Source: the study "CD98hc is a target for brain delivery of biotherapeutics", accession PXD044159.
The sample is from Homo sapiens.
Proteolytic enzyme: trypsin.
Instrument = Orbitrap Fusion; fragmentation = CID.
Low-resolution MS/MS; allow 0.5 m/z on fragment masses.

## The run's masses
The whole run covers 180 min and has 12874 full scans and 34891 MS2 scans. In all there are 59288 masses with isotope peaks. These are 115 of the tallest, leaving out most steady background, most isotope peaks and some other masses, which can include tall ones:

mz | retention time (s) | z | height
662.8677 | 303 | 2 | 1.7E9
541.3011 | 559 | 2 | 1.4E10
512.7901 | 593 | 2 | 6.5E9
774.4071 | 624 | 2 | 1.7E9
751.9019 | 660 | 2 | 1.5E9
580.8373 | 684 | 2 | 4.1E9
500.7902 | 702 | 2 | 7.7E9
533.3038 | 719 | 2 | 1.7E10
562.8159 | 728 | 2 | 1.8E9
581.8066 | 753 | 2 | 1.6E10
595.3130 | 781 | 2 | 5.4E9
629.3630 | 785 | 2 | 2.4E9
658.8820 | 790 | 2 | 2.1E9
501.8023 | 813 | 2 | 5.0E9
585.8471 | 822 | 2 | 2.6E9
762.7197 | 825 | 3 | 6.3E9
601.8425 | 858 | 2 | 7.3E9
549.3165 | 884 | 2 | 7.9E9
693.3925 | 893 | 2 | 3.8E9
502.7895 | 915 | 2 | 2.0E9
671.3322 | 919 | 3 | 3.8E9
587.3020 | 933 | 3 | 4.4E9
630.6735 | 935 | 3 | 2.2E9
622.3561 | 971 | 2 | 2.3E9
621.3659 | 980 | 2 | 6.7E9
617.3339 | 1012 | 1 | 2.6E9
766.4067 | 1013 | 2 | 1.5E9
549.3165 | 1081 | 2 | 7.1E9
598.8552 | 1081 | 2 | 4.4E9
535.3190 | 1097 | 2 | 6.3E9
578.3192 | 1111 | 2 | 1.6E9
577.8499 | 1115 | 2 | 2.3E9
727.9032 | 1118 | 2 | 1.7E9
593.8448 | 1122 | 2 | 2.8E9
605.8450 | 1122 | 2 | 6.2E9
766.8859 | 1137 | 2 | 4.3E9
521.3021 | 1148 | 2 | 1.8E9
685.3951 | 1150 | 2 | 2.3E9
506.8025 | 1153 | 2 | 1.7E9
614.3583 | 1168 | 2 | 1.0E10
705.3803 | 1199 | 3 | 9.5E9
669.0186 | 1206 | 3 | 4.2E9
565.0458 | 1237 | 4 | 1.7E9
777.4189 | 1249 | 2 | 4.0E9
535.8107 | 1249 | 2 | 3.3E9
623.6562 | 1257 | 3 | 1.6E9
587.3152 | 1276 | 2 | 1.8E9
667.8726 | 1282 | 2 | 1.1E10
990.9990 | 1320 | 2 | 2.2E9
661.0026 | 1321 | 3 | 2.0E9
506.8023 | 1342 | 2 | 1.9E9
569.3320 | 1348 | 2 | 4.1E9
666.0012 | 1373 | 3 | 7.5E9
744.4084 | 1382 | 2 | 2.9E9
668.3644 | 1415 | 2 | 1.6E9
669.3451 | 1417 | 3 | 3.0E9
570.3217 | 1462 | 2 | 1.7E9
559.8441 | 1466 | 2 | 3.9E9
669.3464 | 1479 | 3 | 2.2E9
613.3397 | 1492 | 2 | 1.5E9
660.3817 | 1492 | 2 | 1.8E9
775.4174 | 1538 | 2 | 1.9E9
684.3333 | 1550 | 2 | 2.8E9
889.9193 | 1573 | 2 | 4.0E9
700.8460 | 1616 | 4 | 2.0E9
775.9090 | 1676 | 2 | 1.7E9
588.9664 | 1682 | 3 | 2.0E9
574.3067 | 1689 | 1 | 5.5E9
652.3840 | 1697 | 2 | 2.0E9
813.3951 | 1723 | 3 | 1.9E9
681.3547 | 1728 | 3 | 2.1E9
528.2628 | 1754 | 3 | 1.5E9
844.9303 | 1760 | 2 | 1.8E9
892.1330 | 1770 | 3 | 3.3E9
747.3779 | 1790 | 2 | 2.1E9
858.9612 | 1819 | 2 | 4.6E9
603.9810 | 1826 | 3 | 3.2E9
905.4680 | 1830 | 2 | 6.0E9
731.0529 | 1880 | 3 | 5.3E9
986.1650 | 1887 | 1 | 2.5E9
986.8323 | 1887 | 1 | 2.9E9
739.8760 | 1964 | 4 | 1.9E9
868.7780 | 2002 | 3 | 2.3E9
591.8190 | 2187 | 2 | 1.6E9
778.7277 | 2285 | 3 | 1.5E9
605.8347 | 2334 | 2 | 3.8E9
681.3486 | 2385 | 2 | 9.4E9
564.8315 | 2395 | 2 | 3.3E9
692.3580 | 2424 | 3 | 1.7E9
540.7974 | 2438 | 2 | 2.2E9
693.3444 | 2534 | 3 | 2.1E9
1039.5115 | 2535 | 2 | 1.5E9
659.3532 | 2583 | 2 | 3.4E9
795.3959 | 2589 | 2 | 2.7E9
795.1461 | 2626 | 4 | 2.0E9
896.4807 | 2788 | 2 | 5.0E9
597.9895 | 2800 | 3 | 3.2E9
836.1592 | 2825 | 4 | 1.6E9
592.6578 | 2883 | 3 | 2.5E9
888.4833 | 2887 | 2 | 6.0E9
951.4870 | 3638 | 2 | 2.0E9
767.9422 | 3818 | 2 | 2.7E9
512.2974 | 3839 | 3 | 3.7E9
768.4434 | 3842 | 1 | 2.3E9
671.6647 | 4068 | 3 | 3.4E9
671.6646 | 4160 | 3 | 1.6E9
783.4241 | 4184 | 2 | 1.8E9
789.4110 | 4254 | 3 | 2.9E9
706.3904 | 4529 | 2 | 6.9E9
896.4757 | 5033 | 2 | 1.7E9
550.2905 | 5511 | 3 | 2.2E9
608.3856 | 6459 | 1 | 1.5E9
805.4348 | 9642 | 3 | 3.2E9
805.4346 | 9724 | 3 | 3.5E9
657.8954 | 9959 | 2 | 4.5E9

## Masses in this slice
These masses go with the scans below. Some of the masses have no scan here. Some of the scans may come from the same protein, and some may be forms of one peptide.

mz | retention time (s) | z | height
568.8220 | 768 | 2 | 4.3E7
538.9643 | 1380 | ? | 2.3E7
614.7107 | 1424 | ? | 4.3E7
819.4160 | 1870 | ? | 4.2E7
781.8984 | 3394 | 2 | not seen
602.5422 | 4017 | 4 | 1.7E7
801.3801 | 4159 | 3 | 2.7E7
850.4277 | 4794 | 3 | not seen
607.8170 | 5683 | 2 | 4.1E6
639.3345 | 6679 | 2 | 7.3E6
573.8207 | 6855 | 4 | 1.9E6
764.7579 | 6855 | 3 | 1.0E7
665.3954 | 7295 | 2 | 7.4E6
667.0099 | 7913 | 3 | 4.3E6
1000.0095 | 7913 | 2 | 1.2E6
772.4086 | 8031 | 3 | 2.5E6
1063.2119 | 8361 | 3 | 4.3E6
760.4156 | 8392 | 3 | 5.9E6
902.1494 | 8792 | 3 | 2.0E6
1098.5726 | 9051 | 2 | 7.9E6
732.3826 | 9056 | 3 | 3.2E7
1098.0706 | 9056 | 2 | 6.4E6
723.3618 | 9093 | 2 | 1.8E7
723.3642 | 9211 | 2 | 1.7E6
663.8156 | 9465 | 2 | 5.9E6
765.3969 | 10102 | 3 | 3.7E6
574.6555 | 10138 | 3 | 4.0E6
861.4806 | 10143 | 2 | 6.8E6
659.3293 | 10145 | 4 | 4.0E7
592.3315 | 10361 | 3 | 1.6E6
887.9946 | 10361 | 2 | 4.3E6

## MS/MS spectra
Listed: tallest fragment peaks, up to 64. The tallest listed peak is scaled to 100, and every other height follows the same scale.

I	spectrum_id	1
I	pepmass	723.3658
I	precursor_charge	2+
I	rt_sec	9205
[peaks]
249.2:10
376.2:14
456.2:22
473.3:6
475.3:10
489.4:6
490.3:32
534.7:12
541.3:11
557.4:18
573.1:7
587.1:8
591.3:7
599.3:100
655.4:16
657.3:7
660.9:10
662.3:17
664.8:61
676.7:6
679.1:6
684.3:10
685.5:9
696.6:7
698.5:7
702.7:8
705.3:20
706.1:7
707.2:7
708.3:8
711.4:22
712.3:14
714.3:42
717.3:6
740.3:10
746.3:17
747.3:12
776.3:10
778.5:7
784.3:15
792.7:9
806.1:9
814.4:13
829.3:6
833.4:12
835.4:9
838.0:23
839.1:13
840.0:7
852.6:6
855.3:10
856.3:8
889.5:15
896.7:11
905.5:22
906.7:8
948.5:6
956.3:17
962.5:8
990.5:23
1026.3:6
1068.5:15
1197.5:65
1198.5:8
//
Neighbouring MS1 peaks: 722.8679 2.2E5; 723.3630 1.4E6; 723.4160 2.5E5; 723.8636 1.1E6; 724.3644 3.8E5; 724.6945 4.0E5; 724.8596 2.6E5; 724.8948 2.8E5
Top candidate: (+229.16)-FITANQ(+0.98)YEMV (good); alternatively (+229.16)-FITAN(+0.98)QYEMV (speculative)
The doubt is over which residue is modified.
Protein: Tetraspanin-7 (TSPAN7, P41732)
Ion assignments (best match): 249.2 (y2), 490.3 (b2), 541.3 (y4), 591.3 (b3), 662.3 (b4), 714.3 (precursor-H2O^2+), 776.3 (b5), 784.3 (y6), 855.3 (y7), 905.5 (b6), 956.3 (y8), 1068.5 (b7), 1197.5 (b8), 1198.5 (b8 iso1)

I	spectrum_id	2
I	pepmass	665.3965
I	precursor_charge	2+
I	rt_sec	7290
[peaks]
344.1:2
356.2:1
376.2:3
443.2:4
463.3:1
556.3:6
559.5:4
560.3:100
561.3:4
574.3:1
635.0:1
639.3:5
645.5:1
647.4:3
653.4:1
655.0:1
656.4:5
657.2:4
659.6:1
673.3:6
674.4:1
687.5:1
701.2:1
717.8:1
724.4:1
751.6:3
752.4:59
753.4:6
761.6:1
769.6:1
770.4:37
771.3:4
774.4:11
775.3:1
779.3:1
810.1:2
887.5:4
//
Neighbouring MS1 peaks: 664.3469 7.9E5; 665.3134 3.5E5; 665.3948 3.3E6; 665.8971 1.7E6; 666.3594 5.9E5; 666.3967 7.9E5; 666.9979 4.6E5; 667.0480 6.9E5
Top candidate: DLDVITIPSK(+229.16) (firm)
Protein: Kinesin-like protein KIF2A (KIF2A, O00139)
Ion assignments: 344.1 (b3), 376.2 (y1), 443.2 (b4), 556.3 (b5), 560.3 (y3), 561.3 (y3 iso1), 639.3 (b6-H2O), 673.3 (y4), 674.4 (y4 iso1), 752.4 (b7-H2O), 753.4 (b7-H2O iso1), 770.4 (b7), 771.3 (b7 iso1), 774.4 (y5), 775.3 (y5 iso1), 887.5 (y6)

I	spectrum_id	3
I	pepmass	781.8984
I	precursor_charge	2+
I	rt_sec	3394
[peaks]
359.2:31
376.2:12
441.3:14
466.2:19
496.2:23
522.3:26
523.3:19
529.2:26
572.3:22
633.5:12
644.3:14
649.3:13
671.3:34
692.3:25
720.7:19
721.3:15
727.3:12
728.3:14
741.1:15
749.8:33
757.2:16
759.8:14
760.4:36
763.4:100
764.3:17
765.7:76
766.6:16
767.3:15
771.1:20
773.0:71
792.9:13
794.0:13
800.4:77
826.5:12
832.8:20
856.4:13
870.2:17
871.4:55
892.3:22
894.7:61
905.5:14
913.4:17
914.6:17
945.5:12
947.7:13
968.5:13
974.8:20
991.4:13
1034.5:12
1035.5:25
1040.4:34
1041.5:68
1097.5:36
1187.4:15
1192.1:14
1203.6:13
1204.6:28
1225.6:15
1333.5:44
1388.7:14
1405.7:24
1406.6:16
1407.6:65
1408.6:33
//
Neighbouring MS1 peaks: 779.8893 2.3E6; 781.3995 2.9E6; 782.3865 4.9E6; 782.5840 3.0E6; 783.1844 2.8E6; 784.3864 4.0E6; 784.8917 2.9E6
Top candidate: (+229.16)-PNMVEAPEQYR (firm)
Protein: Receptor-type tyrosine-protein phosphatase kappa (PTPRK, Q15262)
Ion assignments: 441.3 (b2), 466.2 (y3), 496.2 (y8^2+), 572.3 (b3), 671.3 (b4), 692.3 (y5), 763.4 (y6), 764.3 (y6 iso1), 773.0 (precursor-H2O^2+), 800.4 (b5), 871.4 (b6), 892.3 (y7), 968.5 (b7), 991.4 (y8), 1097.5 (b8), 1225.6 (b9), 1388.7 (b10)

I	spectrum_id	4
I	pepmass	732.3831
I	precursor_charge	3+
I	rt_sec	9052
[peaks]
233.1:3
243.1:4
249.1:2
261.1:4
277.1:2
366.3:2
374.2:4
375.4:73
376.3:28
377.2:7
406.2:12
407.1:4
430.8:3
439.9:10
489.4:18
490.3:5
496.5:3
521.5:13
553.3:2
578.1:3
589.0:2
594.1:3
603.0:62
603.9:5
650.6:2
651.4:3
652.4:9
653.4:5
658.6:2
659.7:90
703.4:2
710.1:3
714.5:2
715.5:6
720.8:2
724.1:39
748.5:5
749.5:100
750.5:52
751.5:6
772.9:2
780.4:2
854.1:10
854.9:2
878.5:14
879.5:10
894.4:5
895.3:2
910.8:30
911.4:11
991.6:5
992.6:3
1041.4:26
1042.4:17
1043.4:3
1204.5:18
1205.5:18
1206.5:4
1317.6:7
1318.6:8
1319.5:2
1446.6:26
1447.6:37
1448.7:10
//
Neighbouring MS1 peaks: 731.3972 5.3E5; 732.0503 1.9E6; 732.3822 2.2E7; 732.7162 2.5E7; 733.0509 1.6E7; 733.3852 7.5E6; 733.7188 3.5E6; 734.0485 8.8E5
Top candidate: (+229.16)-YEEENFYLEPYLK(+229.16) (firm)
Protein: Cytochrome b-c1 complex subunit 7 (UQCRB, P14927)
Ion assignments: 375.4 (y4^2+), 376.3 (y1), 377.2 (y1 iso1), 439.9 (y5^2+), 489.4 (y2), 490.3 (y2 iso1), 496.5 (y6^2+), 521.5 (b6^2+), 603.0 (b7^2+), 652.4 (y3), 653.4 (y3 iso1), 659.7 (b8^2+), 724.1 (b9^2+), 749.5 (y4), 750.5 (y4 iso1), 780.4 (b4), 854.1 (b11^2+), 878.5 (y5), 879.5 (y5 iso1), 894.4 (b5), 895.3 (b5 iso1), 910.8 (b12^2+), 991.6 (y6), 992.6 (y6 iso1), 1041.4 (b6), 1042.4 (b6 iso1), 1204.5 (b7), 1317.6 (b8), 1446.6 (b9)

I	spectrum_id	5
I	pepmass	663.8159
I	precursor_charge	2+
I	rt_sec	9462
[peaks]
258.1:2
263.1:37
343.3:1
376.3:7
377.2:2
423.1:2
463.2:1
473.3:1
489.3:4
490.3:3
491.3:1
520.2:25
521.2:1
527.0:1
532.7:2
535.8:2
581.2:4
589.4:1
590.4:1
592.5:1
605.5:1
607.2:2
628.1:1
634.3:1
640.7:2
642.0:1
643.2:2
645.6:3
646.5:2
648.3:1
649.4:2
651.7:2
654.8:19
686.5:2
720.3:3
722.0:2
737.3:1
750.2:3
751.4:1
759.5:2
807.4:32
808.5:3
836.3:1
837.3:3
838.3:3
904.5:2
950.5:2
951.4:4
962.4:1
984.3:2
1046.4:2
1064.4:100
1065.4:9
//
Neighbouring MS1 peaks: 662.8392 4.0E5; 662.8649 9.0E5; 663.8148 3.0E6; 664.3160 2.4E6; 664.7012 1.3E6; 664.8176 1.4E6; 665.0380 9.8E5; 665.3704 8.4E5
Top candidate: (+229.16)-IFDDSPC(+57.02)PF (firm)
Protein: Choline transporter-like protein 2 (SLC44A2, Q8IWA5)
Ion assignments: 263.1 (y2), 423.1 (y3), 490.3 (b2), 491.3 (b2 iso1), 520.2 (y4), 521.2 (y4 iso1), 654.8 (precursor-H2O^2+), 720.3 (b4), 807.4 (b5), 808.5 (b5 iso1), 837.3 (y7), 1046.4 (b7-H2O), 1064.4 (b7), 1065.4 (b7 iso1)

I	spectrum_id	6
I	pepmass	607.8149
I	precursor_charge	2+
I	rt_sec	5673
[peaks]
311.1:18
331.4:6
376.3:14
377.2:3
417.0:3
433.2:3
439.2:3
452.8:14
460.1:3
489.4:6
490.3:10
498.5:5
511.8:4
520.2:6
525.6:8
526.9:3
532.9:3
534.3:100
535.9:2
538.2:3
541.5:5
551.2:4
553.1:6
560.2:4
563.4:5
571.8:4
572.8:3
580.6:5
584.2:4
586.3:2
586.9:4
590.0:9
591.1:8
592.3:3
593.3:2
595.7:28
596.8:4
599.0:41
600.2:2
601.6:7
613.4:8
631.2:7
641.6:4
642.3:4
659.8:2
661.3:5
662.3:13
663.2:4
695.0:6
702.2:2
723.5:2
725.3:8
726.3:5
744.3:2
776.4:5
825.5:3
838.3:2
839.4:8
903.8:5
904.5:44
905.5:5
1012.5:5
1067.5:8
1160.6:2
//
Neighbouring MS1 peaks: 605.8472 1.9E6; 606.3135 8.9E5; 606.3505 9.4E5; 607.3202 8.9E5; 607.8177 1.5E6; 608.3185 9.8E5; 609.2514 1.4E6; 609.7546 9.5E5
Compared with scan 1, this peptide measures about 231.10 Da lighter. Recurring here: that scan's b2, b4 and b5. Shifted by that mass: that scan's y6 to 553.1 (y4 here), y8 to 725.3 (y6 here).
Top candidate: (+229.16)-FITANQYE (firm)
Protein: Tetraspanin-7 (TSPAN7, P41732)
Ion assignments: 311.1 (y2), 439.2 (y3), 490.3 (b2), 553.1 (y4), 599.0 (precursor-H2O^2+), 662.3 (b4), 663.2 (b4 iso1), 725.3 (y6), 726.3 (y6 iso1), 776.4 (b5), 838.3 (y7), 904.5 (b6), 905.5 (b6 iso1), 1067.5 (b7)

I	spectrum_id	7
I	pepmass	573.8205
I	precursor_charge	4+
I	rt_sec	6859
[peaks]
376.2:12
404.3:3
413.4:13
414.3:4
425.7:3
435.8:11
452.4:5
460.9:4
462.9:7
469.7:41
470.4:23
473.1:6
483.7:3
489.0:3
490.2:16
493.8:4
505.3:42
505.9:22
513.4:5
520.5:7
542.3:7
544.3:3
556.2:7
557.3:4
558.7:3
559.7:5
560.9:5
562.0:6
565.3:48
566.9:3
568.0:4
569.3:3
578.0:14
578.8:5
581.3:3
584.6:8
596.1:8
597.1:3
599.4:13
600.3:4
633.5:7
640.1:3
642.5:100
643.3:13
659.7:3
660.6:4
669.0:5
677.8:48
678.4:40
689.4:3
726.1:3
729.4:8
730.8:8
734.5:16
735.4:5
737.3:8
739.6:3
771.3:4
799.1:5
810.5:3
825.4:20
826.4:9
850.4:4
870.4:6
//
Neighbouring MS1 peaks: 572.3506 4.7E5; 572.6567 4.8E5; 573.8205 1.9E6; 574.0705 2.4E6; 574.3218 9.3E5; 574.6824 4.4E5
Top candidate: (+229.16)-LAQGPELAEDDANLLHK(+229.16) (firm)
Protein: Actin-binding protein WASF1 (WASF1, Q92558)
Ion assignments: 376.2 (y1), 413.4 (b6^2+), 469.7 (b7^2+), 490.2 (y11^3+), 505.3 (b8^2+), 513.4 (y2), 542.3 (b3), 565.3 (y13^3+), 578.0 (y8^2+), 599.4 (b4), 600.3 (b4 iso1), 642.5 (y9^2+), 677.8 (y10^2+), 734.5 (y11^2+), 825.4 (b6), 826.4 (b6 iso1)

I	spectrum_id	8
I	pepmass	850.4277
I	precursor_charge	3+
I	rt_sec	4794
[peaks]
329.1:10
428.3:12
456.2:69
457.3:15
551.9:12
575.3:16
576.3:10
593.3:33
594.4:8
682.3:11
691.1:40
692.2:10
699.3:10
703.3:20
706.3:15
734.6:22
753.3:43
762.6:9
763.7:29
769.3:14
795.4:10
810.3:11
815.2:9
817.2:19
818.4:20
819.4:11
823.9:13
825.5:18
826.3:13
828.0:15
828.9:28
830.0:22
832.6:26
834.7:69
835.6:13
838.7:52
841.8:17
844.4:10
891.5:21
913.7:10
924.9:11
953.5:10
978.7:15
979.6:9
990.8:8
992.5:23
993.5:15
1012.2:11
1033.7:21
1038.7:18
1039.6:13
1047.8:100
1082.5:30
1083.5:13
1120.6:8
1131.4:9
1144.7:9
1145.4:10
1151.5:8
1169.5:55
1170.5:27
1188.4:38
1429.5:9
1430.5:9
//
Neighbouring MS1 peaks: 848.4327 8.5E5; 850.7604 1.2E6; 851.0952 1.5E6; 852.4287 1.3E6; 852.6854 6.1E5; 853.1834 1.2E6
Top candidate: (+229.16)-YLC(+57.02)EGTESPYQTGQLHPAIR (firm)
Protein: Receptor-type tyrosine-protein phosphatase kappa (PTPRK, Q15262)
Ion assignments: 456.2 (y4), 457.3 (y4 iso1), 551.9 (y10-H2O^2+), 575.3 (y5-H2O), 593.3 (y5), 594.4 (y5 iso1), 691.1 (y12^2+), 706.3 (y6 or b10-H2O^2+), 734.6 (y13^2+), 795.4 (b4), 834.7 (y7), 835.6 (y7 iso1), 844.4 (precursor-H2O^3+), 891.5 (y8), 953.5 (b6), 992.5 (y9), 993.5 (y9 iso1), 1047.8 (b16^2+), 1082.5 (b7), 1083.5 (b7 iso1), 1120.6 (y10), 1131.4 (b18^2+), 1151.5 (b8-H2O), 1169.5 (b8), 1170.5 (b8 iso1), 1188.4 (b19^2+)

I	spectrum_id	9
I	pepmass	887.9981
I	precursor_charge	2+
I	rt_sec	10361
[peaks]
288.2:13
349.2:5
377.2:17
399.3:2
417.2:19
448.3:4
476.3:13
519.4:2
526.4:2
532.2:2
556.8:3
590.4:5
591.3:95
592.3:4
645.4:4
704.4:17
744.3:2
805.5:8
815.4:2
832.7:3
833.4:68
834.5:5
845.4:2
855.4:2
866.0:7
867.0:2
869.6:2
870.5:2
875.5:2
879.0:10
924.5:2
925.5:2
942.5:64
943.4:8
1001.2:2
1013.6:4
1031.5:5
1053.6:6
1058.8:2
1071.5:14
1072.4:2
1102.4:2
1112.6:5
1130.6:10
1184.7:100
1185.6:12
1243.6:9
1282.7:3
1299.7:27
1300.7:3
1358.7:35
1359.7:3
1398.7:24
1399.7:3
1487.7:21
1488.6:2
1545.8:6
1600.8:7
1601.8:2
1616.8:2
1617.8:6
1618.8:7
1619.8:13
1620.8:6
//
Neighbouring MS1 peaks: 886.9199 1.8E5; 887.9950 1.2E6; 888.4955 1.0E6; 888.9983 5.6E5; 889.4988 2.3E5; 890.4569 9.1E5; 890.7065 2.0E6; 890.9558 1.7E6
Top candidate: (+229.16)-FVDLEPTVIDEIR (firm)
Protein: Tubulin alpha-4A chain (TUBA4A, P68366)
Ion assignments: 288.2 (y2), 349.2 (a1), 377.2 (b1), 399.3 (y3-H2O), 417.2 (y3), 448.3 (a2), 476.3 (b2), 532.2 (y4), 591.3 (b3), 592.3 (b3 iso1), 645.4 (y5), 704.4 (b4), 744.3 (y6), 805.5 (a5), 815.4 (b5-H2O), 833.4 (b5), 834.5 (b5 iso1), 845.4 (y7), 879.0 (precursor-H2O^2+), 924.5 (y8-H2O), 942.5 (y8), 943.4 (y8 iso1), 1013.6 (b7-H2O), 1031.5 (b7), 1053.6 (y9-H2O), 1071.5 (y9), 1072.4 (y9 iso1), 1112.6 (b8-H2O), 1130.6 (b8), 1184.7 (y10), 1185.6 (y10 iso1), 1243.6 (b9), 1282.7 (y11-NH3), 1299.7 (y11), 1300.7 (y11 iso1), 1358.7 (b10), 1359.7 (b10 iso1), 1398.7 (y12), 1399.7 (y12 iso1), 1487.7 (b11), 1488.6 (b11 iso1), 1600.8 (b12), 1601.8 (b12 iso1)

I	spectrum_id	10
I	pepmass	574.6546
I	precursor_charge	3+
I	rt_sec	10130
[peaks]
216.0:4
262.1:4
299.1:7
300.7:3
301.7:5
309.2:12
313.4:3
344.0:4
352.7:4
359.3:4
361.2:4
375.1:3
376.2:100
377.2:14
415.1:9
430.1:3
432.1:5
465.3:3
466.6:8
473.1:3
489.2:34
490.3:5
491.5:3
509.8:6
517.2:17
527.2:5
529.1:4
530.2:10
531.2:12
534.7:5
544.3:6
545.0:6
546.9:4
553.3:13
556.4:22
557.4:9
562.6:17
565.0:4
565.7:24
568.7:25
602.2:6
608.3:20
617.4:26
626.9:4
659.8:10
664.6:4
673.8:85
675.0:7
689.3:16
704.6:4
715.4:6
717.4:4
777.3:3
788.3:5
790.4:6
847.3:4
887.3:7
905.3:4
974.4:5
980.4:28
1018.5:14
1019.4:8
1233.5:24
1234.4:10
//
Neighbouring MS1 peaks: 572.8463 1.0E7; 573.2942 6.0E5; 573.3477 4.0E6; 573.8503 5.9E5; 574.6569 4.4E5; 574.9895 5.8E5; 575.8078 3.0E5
Top candidate: IGEEFLTDLSQLK(+229.16) (firm)
Protein: Glycogen phosphorylase, brain form (PYGB, P11216)
Ion assignments: 309.2 (y3^2+), 352.7 (y4^2+), 376.2 (y1), 377.2 (y1 iso1), 489.2 (y2), 490.3 (y2 iso1), 509.8 (b9^2+), 517.2 (y7^2+), 544.3 (b10-H2O^2+), 553.3 (b10^2+), 568.7 (precursor-H2O^3+), 608.3 (b11-H2O^2+), 617.4 (y3), 673.8 (b12^2+), 689.3 (b6), 790.4 (b7), 887.3 (b8-H2O), 905.3 (b8), 1018.5 (b9), 1019.4 (b9 iso1), 1233.5 (b11), 1234.4 (b11 iso1)

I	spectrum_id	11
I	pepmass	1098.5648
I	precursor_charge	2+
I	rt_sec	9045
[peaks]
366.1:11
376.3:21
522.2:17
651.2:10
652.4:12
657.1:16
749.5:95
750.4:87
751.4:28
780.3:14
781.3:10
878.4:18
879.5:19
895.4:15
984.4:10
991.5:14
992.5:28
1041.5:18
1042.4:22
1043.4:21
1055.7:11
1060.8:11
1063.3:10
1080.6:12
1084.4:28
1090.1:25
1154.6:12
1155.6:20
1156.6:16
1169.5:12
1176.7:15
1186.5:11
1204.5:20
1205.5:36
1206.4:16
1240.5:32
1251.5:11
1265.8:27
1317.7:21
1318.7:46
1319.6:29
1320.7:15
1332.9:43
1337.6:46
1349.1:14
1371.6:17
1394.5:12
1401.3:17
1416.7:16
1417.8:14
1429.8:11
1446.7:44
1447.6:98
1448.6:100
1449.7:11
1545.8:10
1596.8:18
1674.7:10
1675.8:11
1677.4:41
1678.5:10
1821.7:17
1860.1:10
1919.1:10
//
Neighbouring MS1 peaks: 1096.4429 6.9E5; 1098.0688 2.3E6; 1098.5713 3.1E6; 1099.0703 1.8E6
Compared with scan 4, this peptide measures about 0.99 Da heavier. Recurring here: that scan's b4, y1, y3, y4 and y6.
Top candidate: (+229.16)-YEEEN(+0.98)FYLEPYLK(+229.16) (firm)
Protein: Cytochrome b-c1 complex subunit 7 (UQCRB, P14927)
Ion assignments: 376.3 (y1), 522.2 (b2), 651.2 (b3), 652.4 (y3), 749.5 (y4), 780.3 (b4), 878.4 (b5-NH3), 895.4 (b5), 991.5 (y6), 1042.4 (b6), 1154.6 (y7), 1205.5 (b7), 1206.4 (b7 iso1), 1318.7 (b8), 1319.6 (b8 iso1), 1416.7 (y9), 1417.8 (y9 iso1), 1447.6 (b9), 1448.6 (b9 iso1), 1545.8 (y10), 1674.7 (y11), 1675.8 (y11 iso1)

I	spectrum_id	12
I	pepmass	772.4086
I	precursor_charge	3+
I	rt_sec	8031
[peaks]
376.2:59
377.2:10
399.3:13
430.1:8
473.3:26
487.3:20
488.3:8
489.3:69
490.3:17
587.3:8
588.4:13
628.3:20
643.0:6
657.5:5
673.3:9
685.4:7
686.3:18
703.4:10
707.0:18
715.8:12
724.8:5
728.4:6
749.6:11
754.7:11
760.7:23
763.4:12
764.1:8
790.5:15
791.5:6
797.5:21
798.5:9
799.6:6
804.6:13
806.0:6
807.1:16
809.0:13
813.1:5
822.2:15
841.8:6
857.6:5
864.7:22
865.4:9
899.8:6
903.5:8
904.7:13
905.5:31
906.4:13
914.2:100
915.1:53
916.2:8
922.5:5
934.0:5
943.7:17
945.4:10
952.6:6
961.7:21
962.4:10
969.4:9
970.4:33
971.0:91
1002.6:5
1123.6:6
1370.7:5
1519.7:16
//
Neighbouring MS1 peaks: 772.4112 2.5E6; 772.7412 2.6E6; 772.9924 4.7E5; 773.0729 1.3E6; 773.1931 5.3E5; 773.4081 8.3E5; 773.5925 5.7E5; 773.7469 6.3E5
Top candidate: DNPHFQSGETSIVISDVLK(+229.16) (good)
Protein: Tight junction protein 1 (TJP1, Q07157)
Ion assignments: 376.2 (y1), 377.2 (y1 iso1), 489.3 (y2), 490.3 (y2 iso1), 588.4 (y3), 657.5 (b12^2+), 685.4 (y4-H2O), 686.3 (y4-NH3), 703.4 (y4), 707.0 (b13^2+), 763.4 (b14^2+), 790.5 (y5), 791.5 (y5 iso1), 807.1 (b15^2+), 864.7 (b16^2+), 865.4 (b8-H2O), 903.5 (y6), 914.2 (b17^2+), 961.7 (b18-H2O^2+), 970.4 (b18^2+), 1002.6 (y7)

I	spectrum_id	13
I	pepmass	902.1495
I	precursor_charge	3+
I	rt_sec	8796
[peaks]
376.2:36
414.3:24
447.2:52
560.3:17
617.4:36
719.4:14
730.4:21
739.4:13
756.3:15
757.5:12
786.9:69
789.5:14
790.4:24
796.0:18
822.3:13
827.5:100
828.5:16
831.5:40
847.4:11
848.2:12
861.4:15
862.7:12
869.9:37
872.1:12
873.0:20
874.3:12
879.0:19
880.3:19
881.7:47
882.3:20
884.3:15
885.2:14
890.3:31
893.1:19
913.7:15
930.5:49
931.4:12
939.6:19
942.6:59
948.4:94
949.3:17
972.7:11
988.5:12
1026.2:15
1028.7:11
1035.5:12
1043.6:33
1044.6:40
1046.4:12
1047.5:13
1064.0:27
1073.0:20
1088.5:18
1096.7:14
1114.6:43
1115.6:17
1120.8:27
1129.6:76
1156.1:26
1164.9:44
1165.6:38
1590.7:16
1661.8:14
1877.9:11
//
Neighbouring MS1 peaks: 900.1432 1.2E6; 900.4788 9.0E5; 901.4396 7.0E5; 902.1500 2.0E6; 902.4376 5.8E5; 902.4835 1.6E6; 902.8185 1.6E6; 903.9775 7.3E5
Top candidate: (+229.16)-DSSSLAGTPSDETLATDPLGLAK(+229.16) (firm)
Protein: Liprin-alpha-3 (PPFIA3, O75145)
Ion assignments: 376.2 (y1), 414.3 (y6^2+), 447.2 (y2), 560.3 (y3), 617.4 (y4), 719.4 (b5), 730.4 (y5), 739.4 (b13^2+), 786.9 (y13^2+), 790.4 (b6), 796.0 (b14^2+), 827.5 (y6), 828.5 (y6 iso1), 831.5 (b15^2+), 847.4 (b7), 869.9 (y15-H2O^2+), 873.0 (b16-H2O^2+), 879.0 (y15^2+), 881.7 (b16^2+), 930.5 (b17-H2O^2+ or b8-H2O), 939.6 (b17^2+), 942.6 (y7), 948.4 (b8), 949.3 (b8 iso1), 1035.5 (b19-H2O^2+), 1043.6 (y8), 1044.6 (b19^2+), 1064.0 (b20-H2O^2+), 1073.0 (b20^2+), 1096.7 (y9-H2O), 1114.6 (y9), 1115.6 (y9 iso1), 1120.8 (b21-H2O^2+), 1129.6 (b21^2+), 1156.1 (b22-H2O^2+), 1164.9 (b22^2+), 1590.7 (b14), 1661.8 (b15), 1877.9 (b17)

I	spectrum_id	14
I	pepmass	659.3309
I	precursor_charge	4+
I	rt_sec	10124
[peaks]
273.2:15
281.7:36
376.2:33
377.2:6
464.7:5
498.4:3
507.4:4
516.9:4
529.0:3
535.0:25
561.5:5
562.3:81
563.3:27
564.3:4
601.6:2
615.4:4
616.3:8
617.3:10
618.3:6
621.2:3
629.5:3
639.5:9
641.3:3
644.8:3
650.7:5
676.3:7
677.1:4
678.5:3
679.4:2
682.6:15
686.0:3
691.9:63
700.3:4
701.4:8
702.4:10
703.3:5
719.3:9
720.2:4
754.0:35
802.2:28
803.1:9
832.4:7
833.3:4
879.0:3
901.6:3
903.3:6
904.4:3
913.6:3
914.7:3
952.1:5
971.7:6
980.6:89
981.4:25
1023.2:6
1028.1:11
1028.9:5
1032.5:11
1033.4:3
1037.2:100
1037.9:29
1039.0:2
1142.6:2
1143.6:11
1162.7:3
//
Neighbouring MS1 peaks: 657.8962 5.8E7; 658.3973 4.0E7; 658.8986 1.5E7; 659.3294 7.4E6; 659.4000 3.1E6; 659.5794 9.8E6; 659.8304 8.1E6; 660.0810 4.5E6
Top candidate: IDFEDVIAEPEGTHSFDGIWK(+229.16) (good)
Protein: Caveolin-1 (CAV1, Q03135)
Ion assignments: 281.7 (y2^2+), 376.2 (b3 or y1), 535.0 (y12^3+), 562.3 (y2), 563.3 (y2 iso1), 639.5 (y15^3+), 701.4 (b6-H2O), 719.3 (b6), 720.2 (b6 iso1), 802.2 (y12^2+), 832.4 (b7), 833.3 (b7 iso1), 903.3 (b8), 904.4 (b8 iso1), 952.1 (b17^2+), 980.6 (b18^2+), 1028.1 (b19-H2O^2+), 1032.5 (b9), 1033.4 (b9 iso1), 1037.2 (b19^2+)

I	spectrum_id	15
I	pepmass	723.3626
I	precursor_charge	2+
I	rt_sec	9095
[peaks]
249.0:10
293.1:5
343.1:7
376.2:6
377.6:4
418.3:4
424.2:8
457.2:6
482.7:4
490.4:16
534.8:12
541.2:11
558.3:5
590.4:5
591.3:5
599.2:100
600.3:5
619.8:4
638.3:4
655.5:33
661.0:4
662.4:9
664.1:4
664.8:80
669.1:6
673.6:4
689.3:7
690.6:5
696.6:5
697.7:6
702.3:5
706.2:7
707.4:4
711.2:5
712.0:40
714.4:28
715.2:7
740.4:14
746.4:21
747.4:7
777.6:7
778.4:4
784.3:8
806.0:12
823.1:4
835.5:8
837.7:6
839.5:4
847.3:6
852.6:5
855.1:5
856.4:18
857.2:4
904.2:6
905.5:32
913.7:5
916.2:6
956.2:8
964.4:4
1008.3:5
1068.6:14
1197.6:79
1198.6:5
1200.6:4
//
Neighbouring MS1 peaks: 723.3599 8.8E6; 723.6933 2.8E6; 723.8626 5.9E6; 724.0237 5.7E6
The same precursor as scan 1, but 2 min earlier. A modification may sit on another residue here, which would move the fragments between the two sites. Recurring here: that scan's b4, b6, b7, b8, y2, y4, y6 and y8.
Top candidate: (+229.16)-FITAN(+0.98)QYEMV (good)
Protein: Tetraspanin-7 (TSPAN7, P41732)
Ion assignments: 249.0 (y2), 490.4 (b2), 541.2 (y4), 662.4 (b4), 714.4 (precursor-H2O^2+), 784.3 (y6), 905.5 (b6), 956.2 (y8), 1068.6 (b7), 1197.6 (b8), 1198.6 (b8 iso1)

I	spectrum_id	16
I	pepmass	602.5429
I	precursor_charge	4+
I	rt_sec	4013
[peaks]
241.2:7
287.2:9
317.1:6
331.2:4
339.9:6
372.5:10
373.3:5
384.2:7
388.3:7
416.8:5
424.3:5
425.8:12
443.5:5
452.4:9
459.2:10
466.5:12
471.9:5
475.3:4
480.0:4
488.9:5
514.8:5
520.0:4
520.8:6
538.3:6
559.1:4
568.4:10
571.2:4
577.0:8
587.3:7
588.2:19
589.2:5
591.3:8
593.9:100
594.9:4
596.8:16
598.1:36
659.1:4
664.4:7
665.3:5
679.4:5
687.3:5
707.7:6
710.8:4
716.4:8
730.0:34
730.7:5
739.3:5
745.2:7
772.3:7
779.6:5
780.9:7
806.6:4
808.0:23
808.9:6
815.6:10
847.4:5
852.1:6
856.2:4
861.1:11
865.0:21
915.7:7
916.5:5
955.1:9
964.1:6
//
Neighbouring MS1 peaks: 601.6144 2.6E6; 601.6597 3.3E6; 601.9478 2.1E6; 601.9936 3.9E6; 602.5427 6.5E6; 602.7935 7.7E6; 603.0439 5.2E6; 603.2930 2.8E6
Top candidate: (+229.16)-GPPPTNGVMHVDEC(+57.02)VEFHR (firm)
Protein: Cytoplasmic FMR1-interacting protein 2 (CYFIP2, Q96F07)
Ion assignments: 287.2 (b1), 384.2 (b2), 425.8 (b7^2+), 459.2 (y3), 577.0 (y14^3+), 588.2 (y4), 589.2 (y4 iso1), 598.1 (precursor-H2O^4+), 664.4 (y10^2+), 679.4 (b5), 687.3 (y5), 716.4 (b12^2+), 730.0 (y11^2+), 780.9 (b13^2+), 808.0 (y13^2+), 847.4 (y6), 861.1 (b14^2+), 865.0 (y14^2+), 955.1 (y16-H2O^2+), 964.1 (y16^2+)

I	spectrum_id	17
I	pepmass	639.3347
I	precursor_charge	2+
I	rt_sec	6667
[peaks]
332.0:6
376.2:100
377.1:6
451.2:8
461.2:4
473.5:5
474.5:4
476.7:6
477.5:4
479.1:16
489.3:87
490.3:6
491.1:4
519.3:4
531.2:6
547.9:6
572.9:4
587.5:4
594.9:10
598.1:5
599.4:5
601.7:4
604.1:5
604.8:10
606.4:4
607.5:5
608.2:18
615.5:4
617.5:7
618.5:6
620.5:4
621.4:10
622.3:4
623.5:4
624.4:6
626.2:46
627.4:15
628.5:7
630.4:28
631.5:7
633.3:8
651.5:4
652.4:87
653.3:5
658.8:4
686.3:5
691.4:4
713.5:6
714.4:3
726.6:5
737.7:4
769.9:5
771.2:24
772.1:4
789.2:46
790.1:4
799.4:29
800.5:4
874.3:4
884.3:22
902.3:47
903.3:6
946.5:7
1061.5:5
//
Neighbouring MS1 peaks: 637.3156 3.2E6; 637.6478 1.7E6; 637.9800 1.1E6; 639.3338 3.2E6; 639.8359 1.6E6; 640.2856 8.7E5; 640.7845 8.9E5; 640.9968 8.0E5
Top candidate: SEDFFYIK(+229.16) (firm)
Protein: Leucine zipper putative tumor suppressor 1 (LZTS1, Q9Y250)
Ion assignments: 332.0 (b3), 376.2 (y1), 377.1 (y1 iso1), 451.2 (a4), 461.2 (b4-H2O), 479.1 (b4), 489.3 (y2), 490.3 (y2 iso1), 608.2 (b5-H2O), 626.2 (b5), 630.4 (precursor-H2O^2+), 652.4 (y3), 653.3 (y3 iso1), 771.2 (b6-H2O), 772.1 (b6-H2O iso1), 789.2 (b6), 790.1 (b6 iso1), 799.4 (y4), 800.5 (y4 iso1), 874.3 (a7), 884.3 (b7-H2O), 902.3 (b7), 903.3 (b7 iso1), 946.5 (y5), 1061.5 (y6)

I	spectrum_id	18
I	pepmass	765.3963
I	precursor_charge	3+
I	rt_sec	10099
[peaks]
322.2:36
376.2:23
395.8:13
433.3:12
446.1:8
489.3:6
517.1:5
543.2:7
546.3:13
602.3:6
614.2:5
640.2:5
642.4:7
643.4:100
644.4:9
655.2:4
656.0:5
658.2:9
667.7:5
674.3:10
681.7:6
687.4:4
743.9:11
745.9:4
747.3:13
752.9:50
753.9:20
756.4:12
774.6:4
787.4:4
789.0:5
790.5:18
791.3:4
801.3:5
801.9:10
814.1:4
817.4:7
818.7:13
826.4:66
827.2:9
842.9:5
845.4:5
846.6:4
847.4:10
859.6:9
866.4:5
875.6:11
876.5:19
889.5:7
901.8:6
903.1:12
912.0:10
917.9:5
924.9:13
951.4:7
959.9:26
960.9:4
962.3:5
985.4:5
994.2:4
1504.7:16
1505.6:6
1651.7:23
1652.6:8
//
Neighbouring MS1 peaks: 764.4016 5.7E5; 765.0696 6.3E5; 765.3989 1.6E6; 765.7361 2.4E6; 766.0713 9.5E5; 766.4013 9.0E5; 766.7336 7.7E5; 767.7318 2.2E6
Top candidate: AAESLADPTEYENLFPGLK(+229.16) (firm)
Protein: Coatomer subunit beta' (COPB2, P35606)
Ion assignments: 322.2 (y4^2+), 376.2 (y1), 395.8 (y5^2+), 489.3 (y2), 543.2 (b6), 546.3 (y3), 640.2 (b7-H2O), 643.4 (y4), 644.4 (y4 iso1), 658.2 (b7), 687.4 (b13-H2O^2+), 743.9 (b14-H2O^2+), 752.9 (b14^2+), 790.5 (y5), 791.3 (y5 iso1), 817.4 (b15-H2O^2+), 818.7 (y12^2+), 826.4 (b15^2+), 876.5 (y13^2+), 903.1 (y14-H2O^2+ or b17^2+), 912.0 (y14^2+), 985.4 (b10), 1504.7 (b14), 1505.6 (b14 iso1), 1651.7 (b15), 1652.6 (b15 iso1)

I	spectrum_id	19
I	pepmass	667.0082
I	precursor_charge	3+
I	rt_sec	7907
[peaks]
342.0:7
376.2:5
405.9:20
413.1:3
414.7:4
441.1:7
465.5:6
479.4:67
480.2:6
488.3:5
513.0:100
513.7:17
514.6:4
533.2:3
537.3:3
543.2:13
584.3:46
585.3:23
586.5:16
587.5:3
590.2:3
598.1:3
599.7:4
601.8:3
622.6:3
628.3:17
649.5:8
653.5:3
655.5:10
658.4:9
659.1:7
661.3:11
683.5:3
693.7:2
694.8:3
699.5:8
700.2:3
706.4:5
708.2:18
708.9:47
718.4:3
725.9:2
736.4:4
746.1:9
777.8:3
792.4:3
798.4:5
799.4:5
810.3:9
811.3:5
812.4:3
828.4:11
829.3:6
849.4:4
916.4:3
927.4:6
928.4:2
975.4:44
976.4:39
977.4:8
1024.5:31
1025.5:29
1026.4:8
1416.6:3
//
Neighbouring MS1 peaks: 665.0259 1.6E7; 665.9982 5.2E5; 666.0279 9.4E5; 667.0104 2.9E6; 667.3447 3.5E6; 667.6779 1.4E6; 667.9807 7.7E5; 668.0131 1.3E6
Top candidate: (+229.16)-DMGPPTFPEDVPALQR (good)
Protein: Leucine zipper putative tumor suppressor 1 (LZTS1, Q9Y250)
Ion assignments: 513.0 (y9^2+), 533.2 (b3), 584.3 (y5), 585.3 (y5 iso1), 628.3 (y11-NH3^2+ or y11-H2O^2+), 661.3 (precursor-H2O^3+), 683.5 (y6), 699.5 (b11-H2O^2+), 708.2 (b11^2+), 792.4 (b13^2+), 798.4 (y7), 810.3 (b6-H2O), 811.3 (b6-H2O iso1), 828.4 (b6), 829.3 (b6 iso1), 927.4 (y8), 928.4 (y8 iso1), 975.4 (b7), 1024.5 (y9)

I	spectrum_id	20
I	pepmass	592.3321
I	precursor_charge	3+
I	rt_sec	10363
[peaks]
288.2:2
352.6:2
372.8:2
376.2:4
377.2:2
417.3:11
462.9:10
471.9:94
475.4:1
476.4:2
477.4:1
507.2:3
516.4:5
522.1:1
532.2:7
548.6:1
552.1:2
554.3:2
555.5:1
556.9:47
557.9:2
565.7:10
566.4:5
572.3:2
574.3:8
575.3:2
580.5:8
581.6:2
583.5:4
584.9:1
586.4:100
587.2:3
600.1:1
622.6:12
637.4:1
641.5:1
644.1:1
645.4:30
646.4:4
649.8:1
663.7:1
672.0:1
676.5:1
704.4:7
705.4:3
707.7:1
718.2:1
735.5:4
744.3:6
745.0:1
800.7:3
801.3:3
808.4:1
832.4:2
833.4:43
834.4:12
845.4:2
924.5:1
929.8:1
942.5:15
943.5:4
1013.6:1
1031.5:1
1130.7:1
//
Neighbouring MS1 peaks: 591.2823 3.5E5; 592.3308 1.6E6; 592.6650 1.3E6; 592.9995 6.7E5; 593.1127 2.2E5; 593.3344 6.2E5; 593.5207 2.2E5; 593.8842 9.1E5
The same neutral mass as scan 9, in a different charge state and at about the same time. The peaks in common include that scan's b4, b5, y2, y3, y4, y5 and y8.
Top candidate: (+229.16)-FVDLEPTVIDEIR (firm)
Protein: Tubulin alpha-4A chain (TUBA4A, P68366)
Ion assignments: 288.2 (y2), 417.3 (y3), 462.9 (y8-H2O^2+), 471.9 (y8^2+), 507.2 (b7-H2O^2+), 516.4 (b7^2+), 532.2 (y4), 556.9 (b8-H2O^2+), 565.7 (b8^2+), 586.4 (precursor-H2O^3+), 622.6 (b9^2+), 645.4 (y5), 646.4 (y5 iso1), 704.4 (b4), 705.4 (b4 iso1), 735.5 (b11-H2O^2+), 833.4 (b5), 834.4 (b5 iso1), 942.5 (y8), 943.5 (y8 iso1)

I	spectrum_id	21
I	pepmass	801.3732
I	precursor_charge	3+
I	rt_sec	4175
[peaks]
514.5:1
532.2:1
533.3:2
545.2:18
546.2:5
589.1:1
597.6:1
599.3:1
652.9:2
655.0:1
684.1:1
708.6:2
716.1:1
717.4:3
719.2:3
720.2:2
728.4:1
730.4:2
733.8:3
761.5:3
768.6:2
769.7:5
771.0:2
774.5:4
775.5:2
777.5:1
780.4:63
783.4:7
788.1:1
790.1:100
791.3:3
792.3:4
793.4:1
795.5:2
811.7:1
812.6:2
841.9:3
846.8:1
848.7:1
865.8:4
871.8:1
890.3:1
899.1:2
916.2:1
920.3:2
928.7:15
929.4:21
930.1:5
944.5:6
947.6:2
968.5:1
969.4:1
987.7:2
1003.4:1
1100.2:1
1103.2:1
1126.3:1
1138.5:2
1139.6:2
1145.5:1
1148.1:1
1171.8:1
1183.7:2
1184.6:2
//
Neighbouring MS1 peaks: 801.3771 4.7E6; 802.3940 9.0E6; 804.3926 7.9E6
Top candidate: (+229.16)-TIC(+57.02)DWEGGREPPNDPC(+57.02)LR at M+1 (speculative); alternatively (+229.16)-TIC(+57.02)DWEGGREPPN(+0.98)DPC(+57.02)LR (speculative)
Protein: Cytoplasmic FMR1-interacting protein 2 (CYFIP2, Q96F07), if the peptide is right
Ion assignments (best match): 545.2 (y4), 546.2 (y4 iso1), 717.4 (b10^2+), 719.2 (b4), 841.9 (y14^2+), 929.4 (b14^2+)

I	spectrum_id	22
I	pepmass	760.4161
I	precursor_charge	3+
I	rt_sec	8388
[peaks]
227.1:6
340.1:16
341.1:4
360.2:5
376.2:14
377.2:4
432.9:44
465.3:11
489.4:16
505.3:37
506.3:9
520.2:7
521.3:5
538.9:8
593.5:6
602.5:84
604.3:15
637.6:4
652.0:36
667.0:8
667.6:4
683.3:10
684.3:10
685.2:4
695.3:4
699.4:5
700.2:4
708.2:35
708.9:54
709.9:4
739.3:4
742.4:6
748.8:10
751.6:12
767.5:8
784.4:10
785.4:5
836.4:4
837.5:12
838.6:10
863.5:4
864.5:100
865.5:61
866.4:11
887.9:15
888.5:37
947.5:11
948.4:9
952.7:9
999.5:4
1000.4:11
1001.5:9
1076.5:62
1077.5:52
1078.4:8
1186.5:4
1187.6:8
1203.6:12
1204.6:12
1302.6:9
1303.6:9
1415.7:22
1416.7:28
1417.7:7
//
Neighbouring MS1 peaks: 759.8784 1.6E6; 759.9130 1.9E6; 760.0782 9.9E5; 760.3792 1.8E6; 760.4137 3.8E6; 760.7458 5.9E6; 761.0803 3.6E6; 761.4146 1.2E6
Top candidate: (+229.16)-EPNLTYEPQ(+0.98)LPYVEK(+229.16) (good)
Protein: Tight junction protein 1 (TJP1, Q07157)
Ion assignments: 376.2 (y1), 377.2 (y1 iso1), 432.9 (y5^2+), 489.4 (y6^2+), 505.3 (y2), 506.3 (y2 iso1), 538.9 (b7^2+), 593.5 (y8-H2O^2+), 602.5 (y8^2+), 604.3 (y3), 652.0 (b9^2+), 667.0 (y9^2+), 683.3 (b4), 699.4 (b10-H2O^2+), 708.9 (b10^2+), 739.3 (y10-H2O^2+), 748.8 (y10^2+), 767.5 (y4), 784.4 (b5), 785.4 (b5 iso1), 864.5 (y5), 865.5 (y5 iso1), 887.9 (b13^2+), 947.5 (b6), 952.7 (b14^2+), 1076.5 (b7), 1077.5 (b7 iso1), 1203.6 (y8), 1302.6 (b9), 1303.6 (b9 iso1), 1415.7 (b10)

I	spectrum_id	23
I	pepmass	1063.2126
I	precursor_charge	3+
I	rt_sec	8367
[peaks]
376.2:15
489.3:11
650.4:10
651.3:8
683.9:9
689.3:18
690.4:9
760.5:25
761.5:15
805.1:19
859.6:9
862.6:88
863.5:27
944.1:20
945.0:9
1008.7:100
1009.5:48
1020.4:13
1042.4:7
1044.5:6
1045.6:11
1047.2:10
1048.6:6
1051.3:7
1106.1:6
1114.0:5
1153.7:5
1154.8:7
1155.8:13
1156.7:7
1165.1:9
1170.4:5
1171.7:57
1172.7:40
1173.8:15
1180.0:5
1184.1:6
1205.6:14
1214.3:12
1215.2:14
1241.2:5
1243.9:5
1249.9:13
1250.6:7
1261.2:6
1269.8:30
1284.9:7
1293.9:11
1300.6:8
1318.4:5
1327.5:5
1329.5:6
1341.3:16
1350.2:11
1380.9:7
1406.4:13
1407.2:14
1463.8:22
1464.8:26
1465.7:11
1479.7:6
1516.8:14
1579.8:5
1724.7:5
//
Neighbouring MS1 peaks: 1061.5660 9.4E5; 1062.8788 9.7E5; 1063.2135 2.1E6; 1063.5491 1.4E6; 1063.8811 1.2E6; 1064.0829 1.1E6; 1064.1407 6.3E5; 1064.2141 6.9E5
Top candidate: (+229.16)-AAYDREESTNLEDYEPNTVASLLK(+229.16) at M+1 (tentative); alternatively (+229.16)-AAYDREESTNLEDYEPN(+0.98)TVASLLK(+229.16) (speculative); alternatively (+229.16)-AAYDREESTN(+0.98)LEDYEPNTVASLLK(+229.16) (speculative)
Protein: RalA-binding protein 1 (RALBP1, Q15311), if the peptide is right
Ion assignments (best match): 376.2 (y1), 489.3 (y2), 650.4 (b4), 683.9 (b10^2+), 689.3 (y4), 690.4 (y4 iso1), 760.5 (y5), 761.5 (y5 iso1), 805.1 (b12^2+), 859.6 (y6), 862.6 (b13^2+), 944.1 (b14^2+), 1008.7 (b15^2+), 1114.0 (b17^2+), 1153.7 (y9-H2O), 1171.7 (y9), 1172.7 (y9 iso1), 1214.3 (b19^2+), 1249.9 (b20^2+), 1300.6 (y10), 1406.4 (b23^2+), 1463.8 (y11), 1479.7 (b11)

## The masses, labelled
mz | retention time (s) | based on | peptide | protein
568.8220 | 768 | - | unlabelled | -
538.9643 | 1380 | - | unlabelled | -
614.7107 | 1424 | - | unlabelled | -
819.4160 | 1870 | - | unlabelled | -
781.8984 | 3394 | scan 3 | (+229.16)-PNMVEAPEQYR | PTPRK
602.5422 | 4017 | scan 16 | (+229.16)-GPPPTNGVMHVDEC(+57.02)VEFHR | CYFIP2
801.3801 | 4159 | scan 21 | (+229.16)-TIC(+57.02)DWEGGREPPNDPC(+57.02)LR at M+1 (only a guess) | CYFIP2, if the peptide is right
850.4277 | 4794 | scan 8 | (+229.16)-YLC(+57.02)EGTESPYQTGQLHPAIR | PTPRK
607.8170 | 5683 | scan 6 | (+229.16)-FITANQYE | TSPAN7
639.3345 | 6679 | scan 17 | SEDFFYIK(+229.16) | LZTS1
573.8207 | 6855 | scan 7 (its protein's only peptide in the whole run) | (+229.16)-LAQGPELAEDDANLLHK(+229.16) | WASF1 (rests on one peptide)
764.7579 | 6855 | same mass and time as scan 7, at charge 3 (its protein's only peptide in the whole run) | (+229.16)-LAQGPELAEDDANLLHK(+229.16) | WASF1 (rests on one peptide)
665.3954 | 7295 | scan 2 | DLDVITIPSK(+229.16) | KIF2A
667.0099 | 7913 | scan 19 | (+229.16)-DMGPPTFPEDVPALQR | LZTS1
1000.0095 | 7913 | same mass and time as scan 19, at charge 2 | (+229.16)-DMGPPTFPEDVPALQR | LZTS1
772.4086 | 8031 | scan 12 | DNPHFQSGETSIVISDVLK(+229.16) | TJP1
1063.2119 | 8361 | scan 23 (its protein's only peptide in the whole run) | (+229.16)-AAYDREESTNLEDYEPNTVASLLK(+229.16) at M+1 (only a guess) | RALBP1, if the peptide is right (rests on one peptide)
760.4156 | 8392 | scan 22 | (+229.16)-EPNLTYEPQ(+0.98)LPYVEK(+229.16) | TJP1
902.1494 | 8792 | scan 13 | (+229.16)-DSSSLAGTPSDETLATDPLGLAK(+229.16) | PPFIA3
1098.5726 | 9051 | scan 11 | (+229.16)-YEEEN(+0.98)FYLEPYLK(+229.16) | UQCRB
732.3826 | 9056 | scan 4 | (+229.16)-YEEENFYLEPYLK(+229.16) | UQCRB
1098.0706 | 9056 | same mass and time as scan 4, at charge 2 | (+229.16)-YEEENFYLEPYLK(+229.16) | UQCRB
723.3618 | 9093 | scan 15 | (+229.16)-FITAN(+0.98)QYEMV | TSPAN7
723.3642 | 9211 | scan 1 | (+229.16)-FITANQ(+0.98)YEMV (site uncertain) | TSPAN7
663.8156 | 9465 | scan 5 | (+229.16)-IFDDSPC(+57.02)PF | SLC44A2
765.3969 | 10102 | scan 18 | AAESLADPTEYENLFPGLK(+229.16) | COPB2
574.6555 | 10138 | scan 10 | IGEEFLTDLSQLK(+229.16) | PYGB
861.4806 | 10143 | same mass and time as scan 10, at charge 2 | IGEEFLTDLSQLK(+229.16) | PYGB
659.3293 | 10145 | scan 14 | IDFEDVIAEPEGTHSFDGIWK(+229.16) | CAV1
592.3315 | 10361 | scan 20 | (+229.16)-FVDLEPTVIDEIR | TUBA4A
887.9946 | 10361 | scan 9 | (+229.16)-FVDLEPTVIDEIR | TUBA4A

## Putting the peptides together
- Scans 1, 6 and 15: 2 peptides of Tetraspanin-7 (TSPAN7, P41732). These scans cover residues 240-249 of its 249 residues.
- Scans 3 and 8: 2 peptides of Receptor-type tyrosine-protein phosphatase kappa (PTPRK, Q15262). These scans cover residues 849-868 and 1416-1426 of its 1439 residues.
- Scans 12 and 22: 2 peptides of Tight junction protein 1 (TJP1, Q07157). These scans cover residues 43-61 and 1034-1048 of its 1748 residues.
- Scans 17 and 19: 2 peptides of Leucine zipper putative tumor suppressor 1 (LZTS1, Q9Y250). These scans cover residues 62-69 and 487-502 of its 596 residues.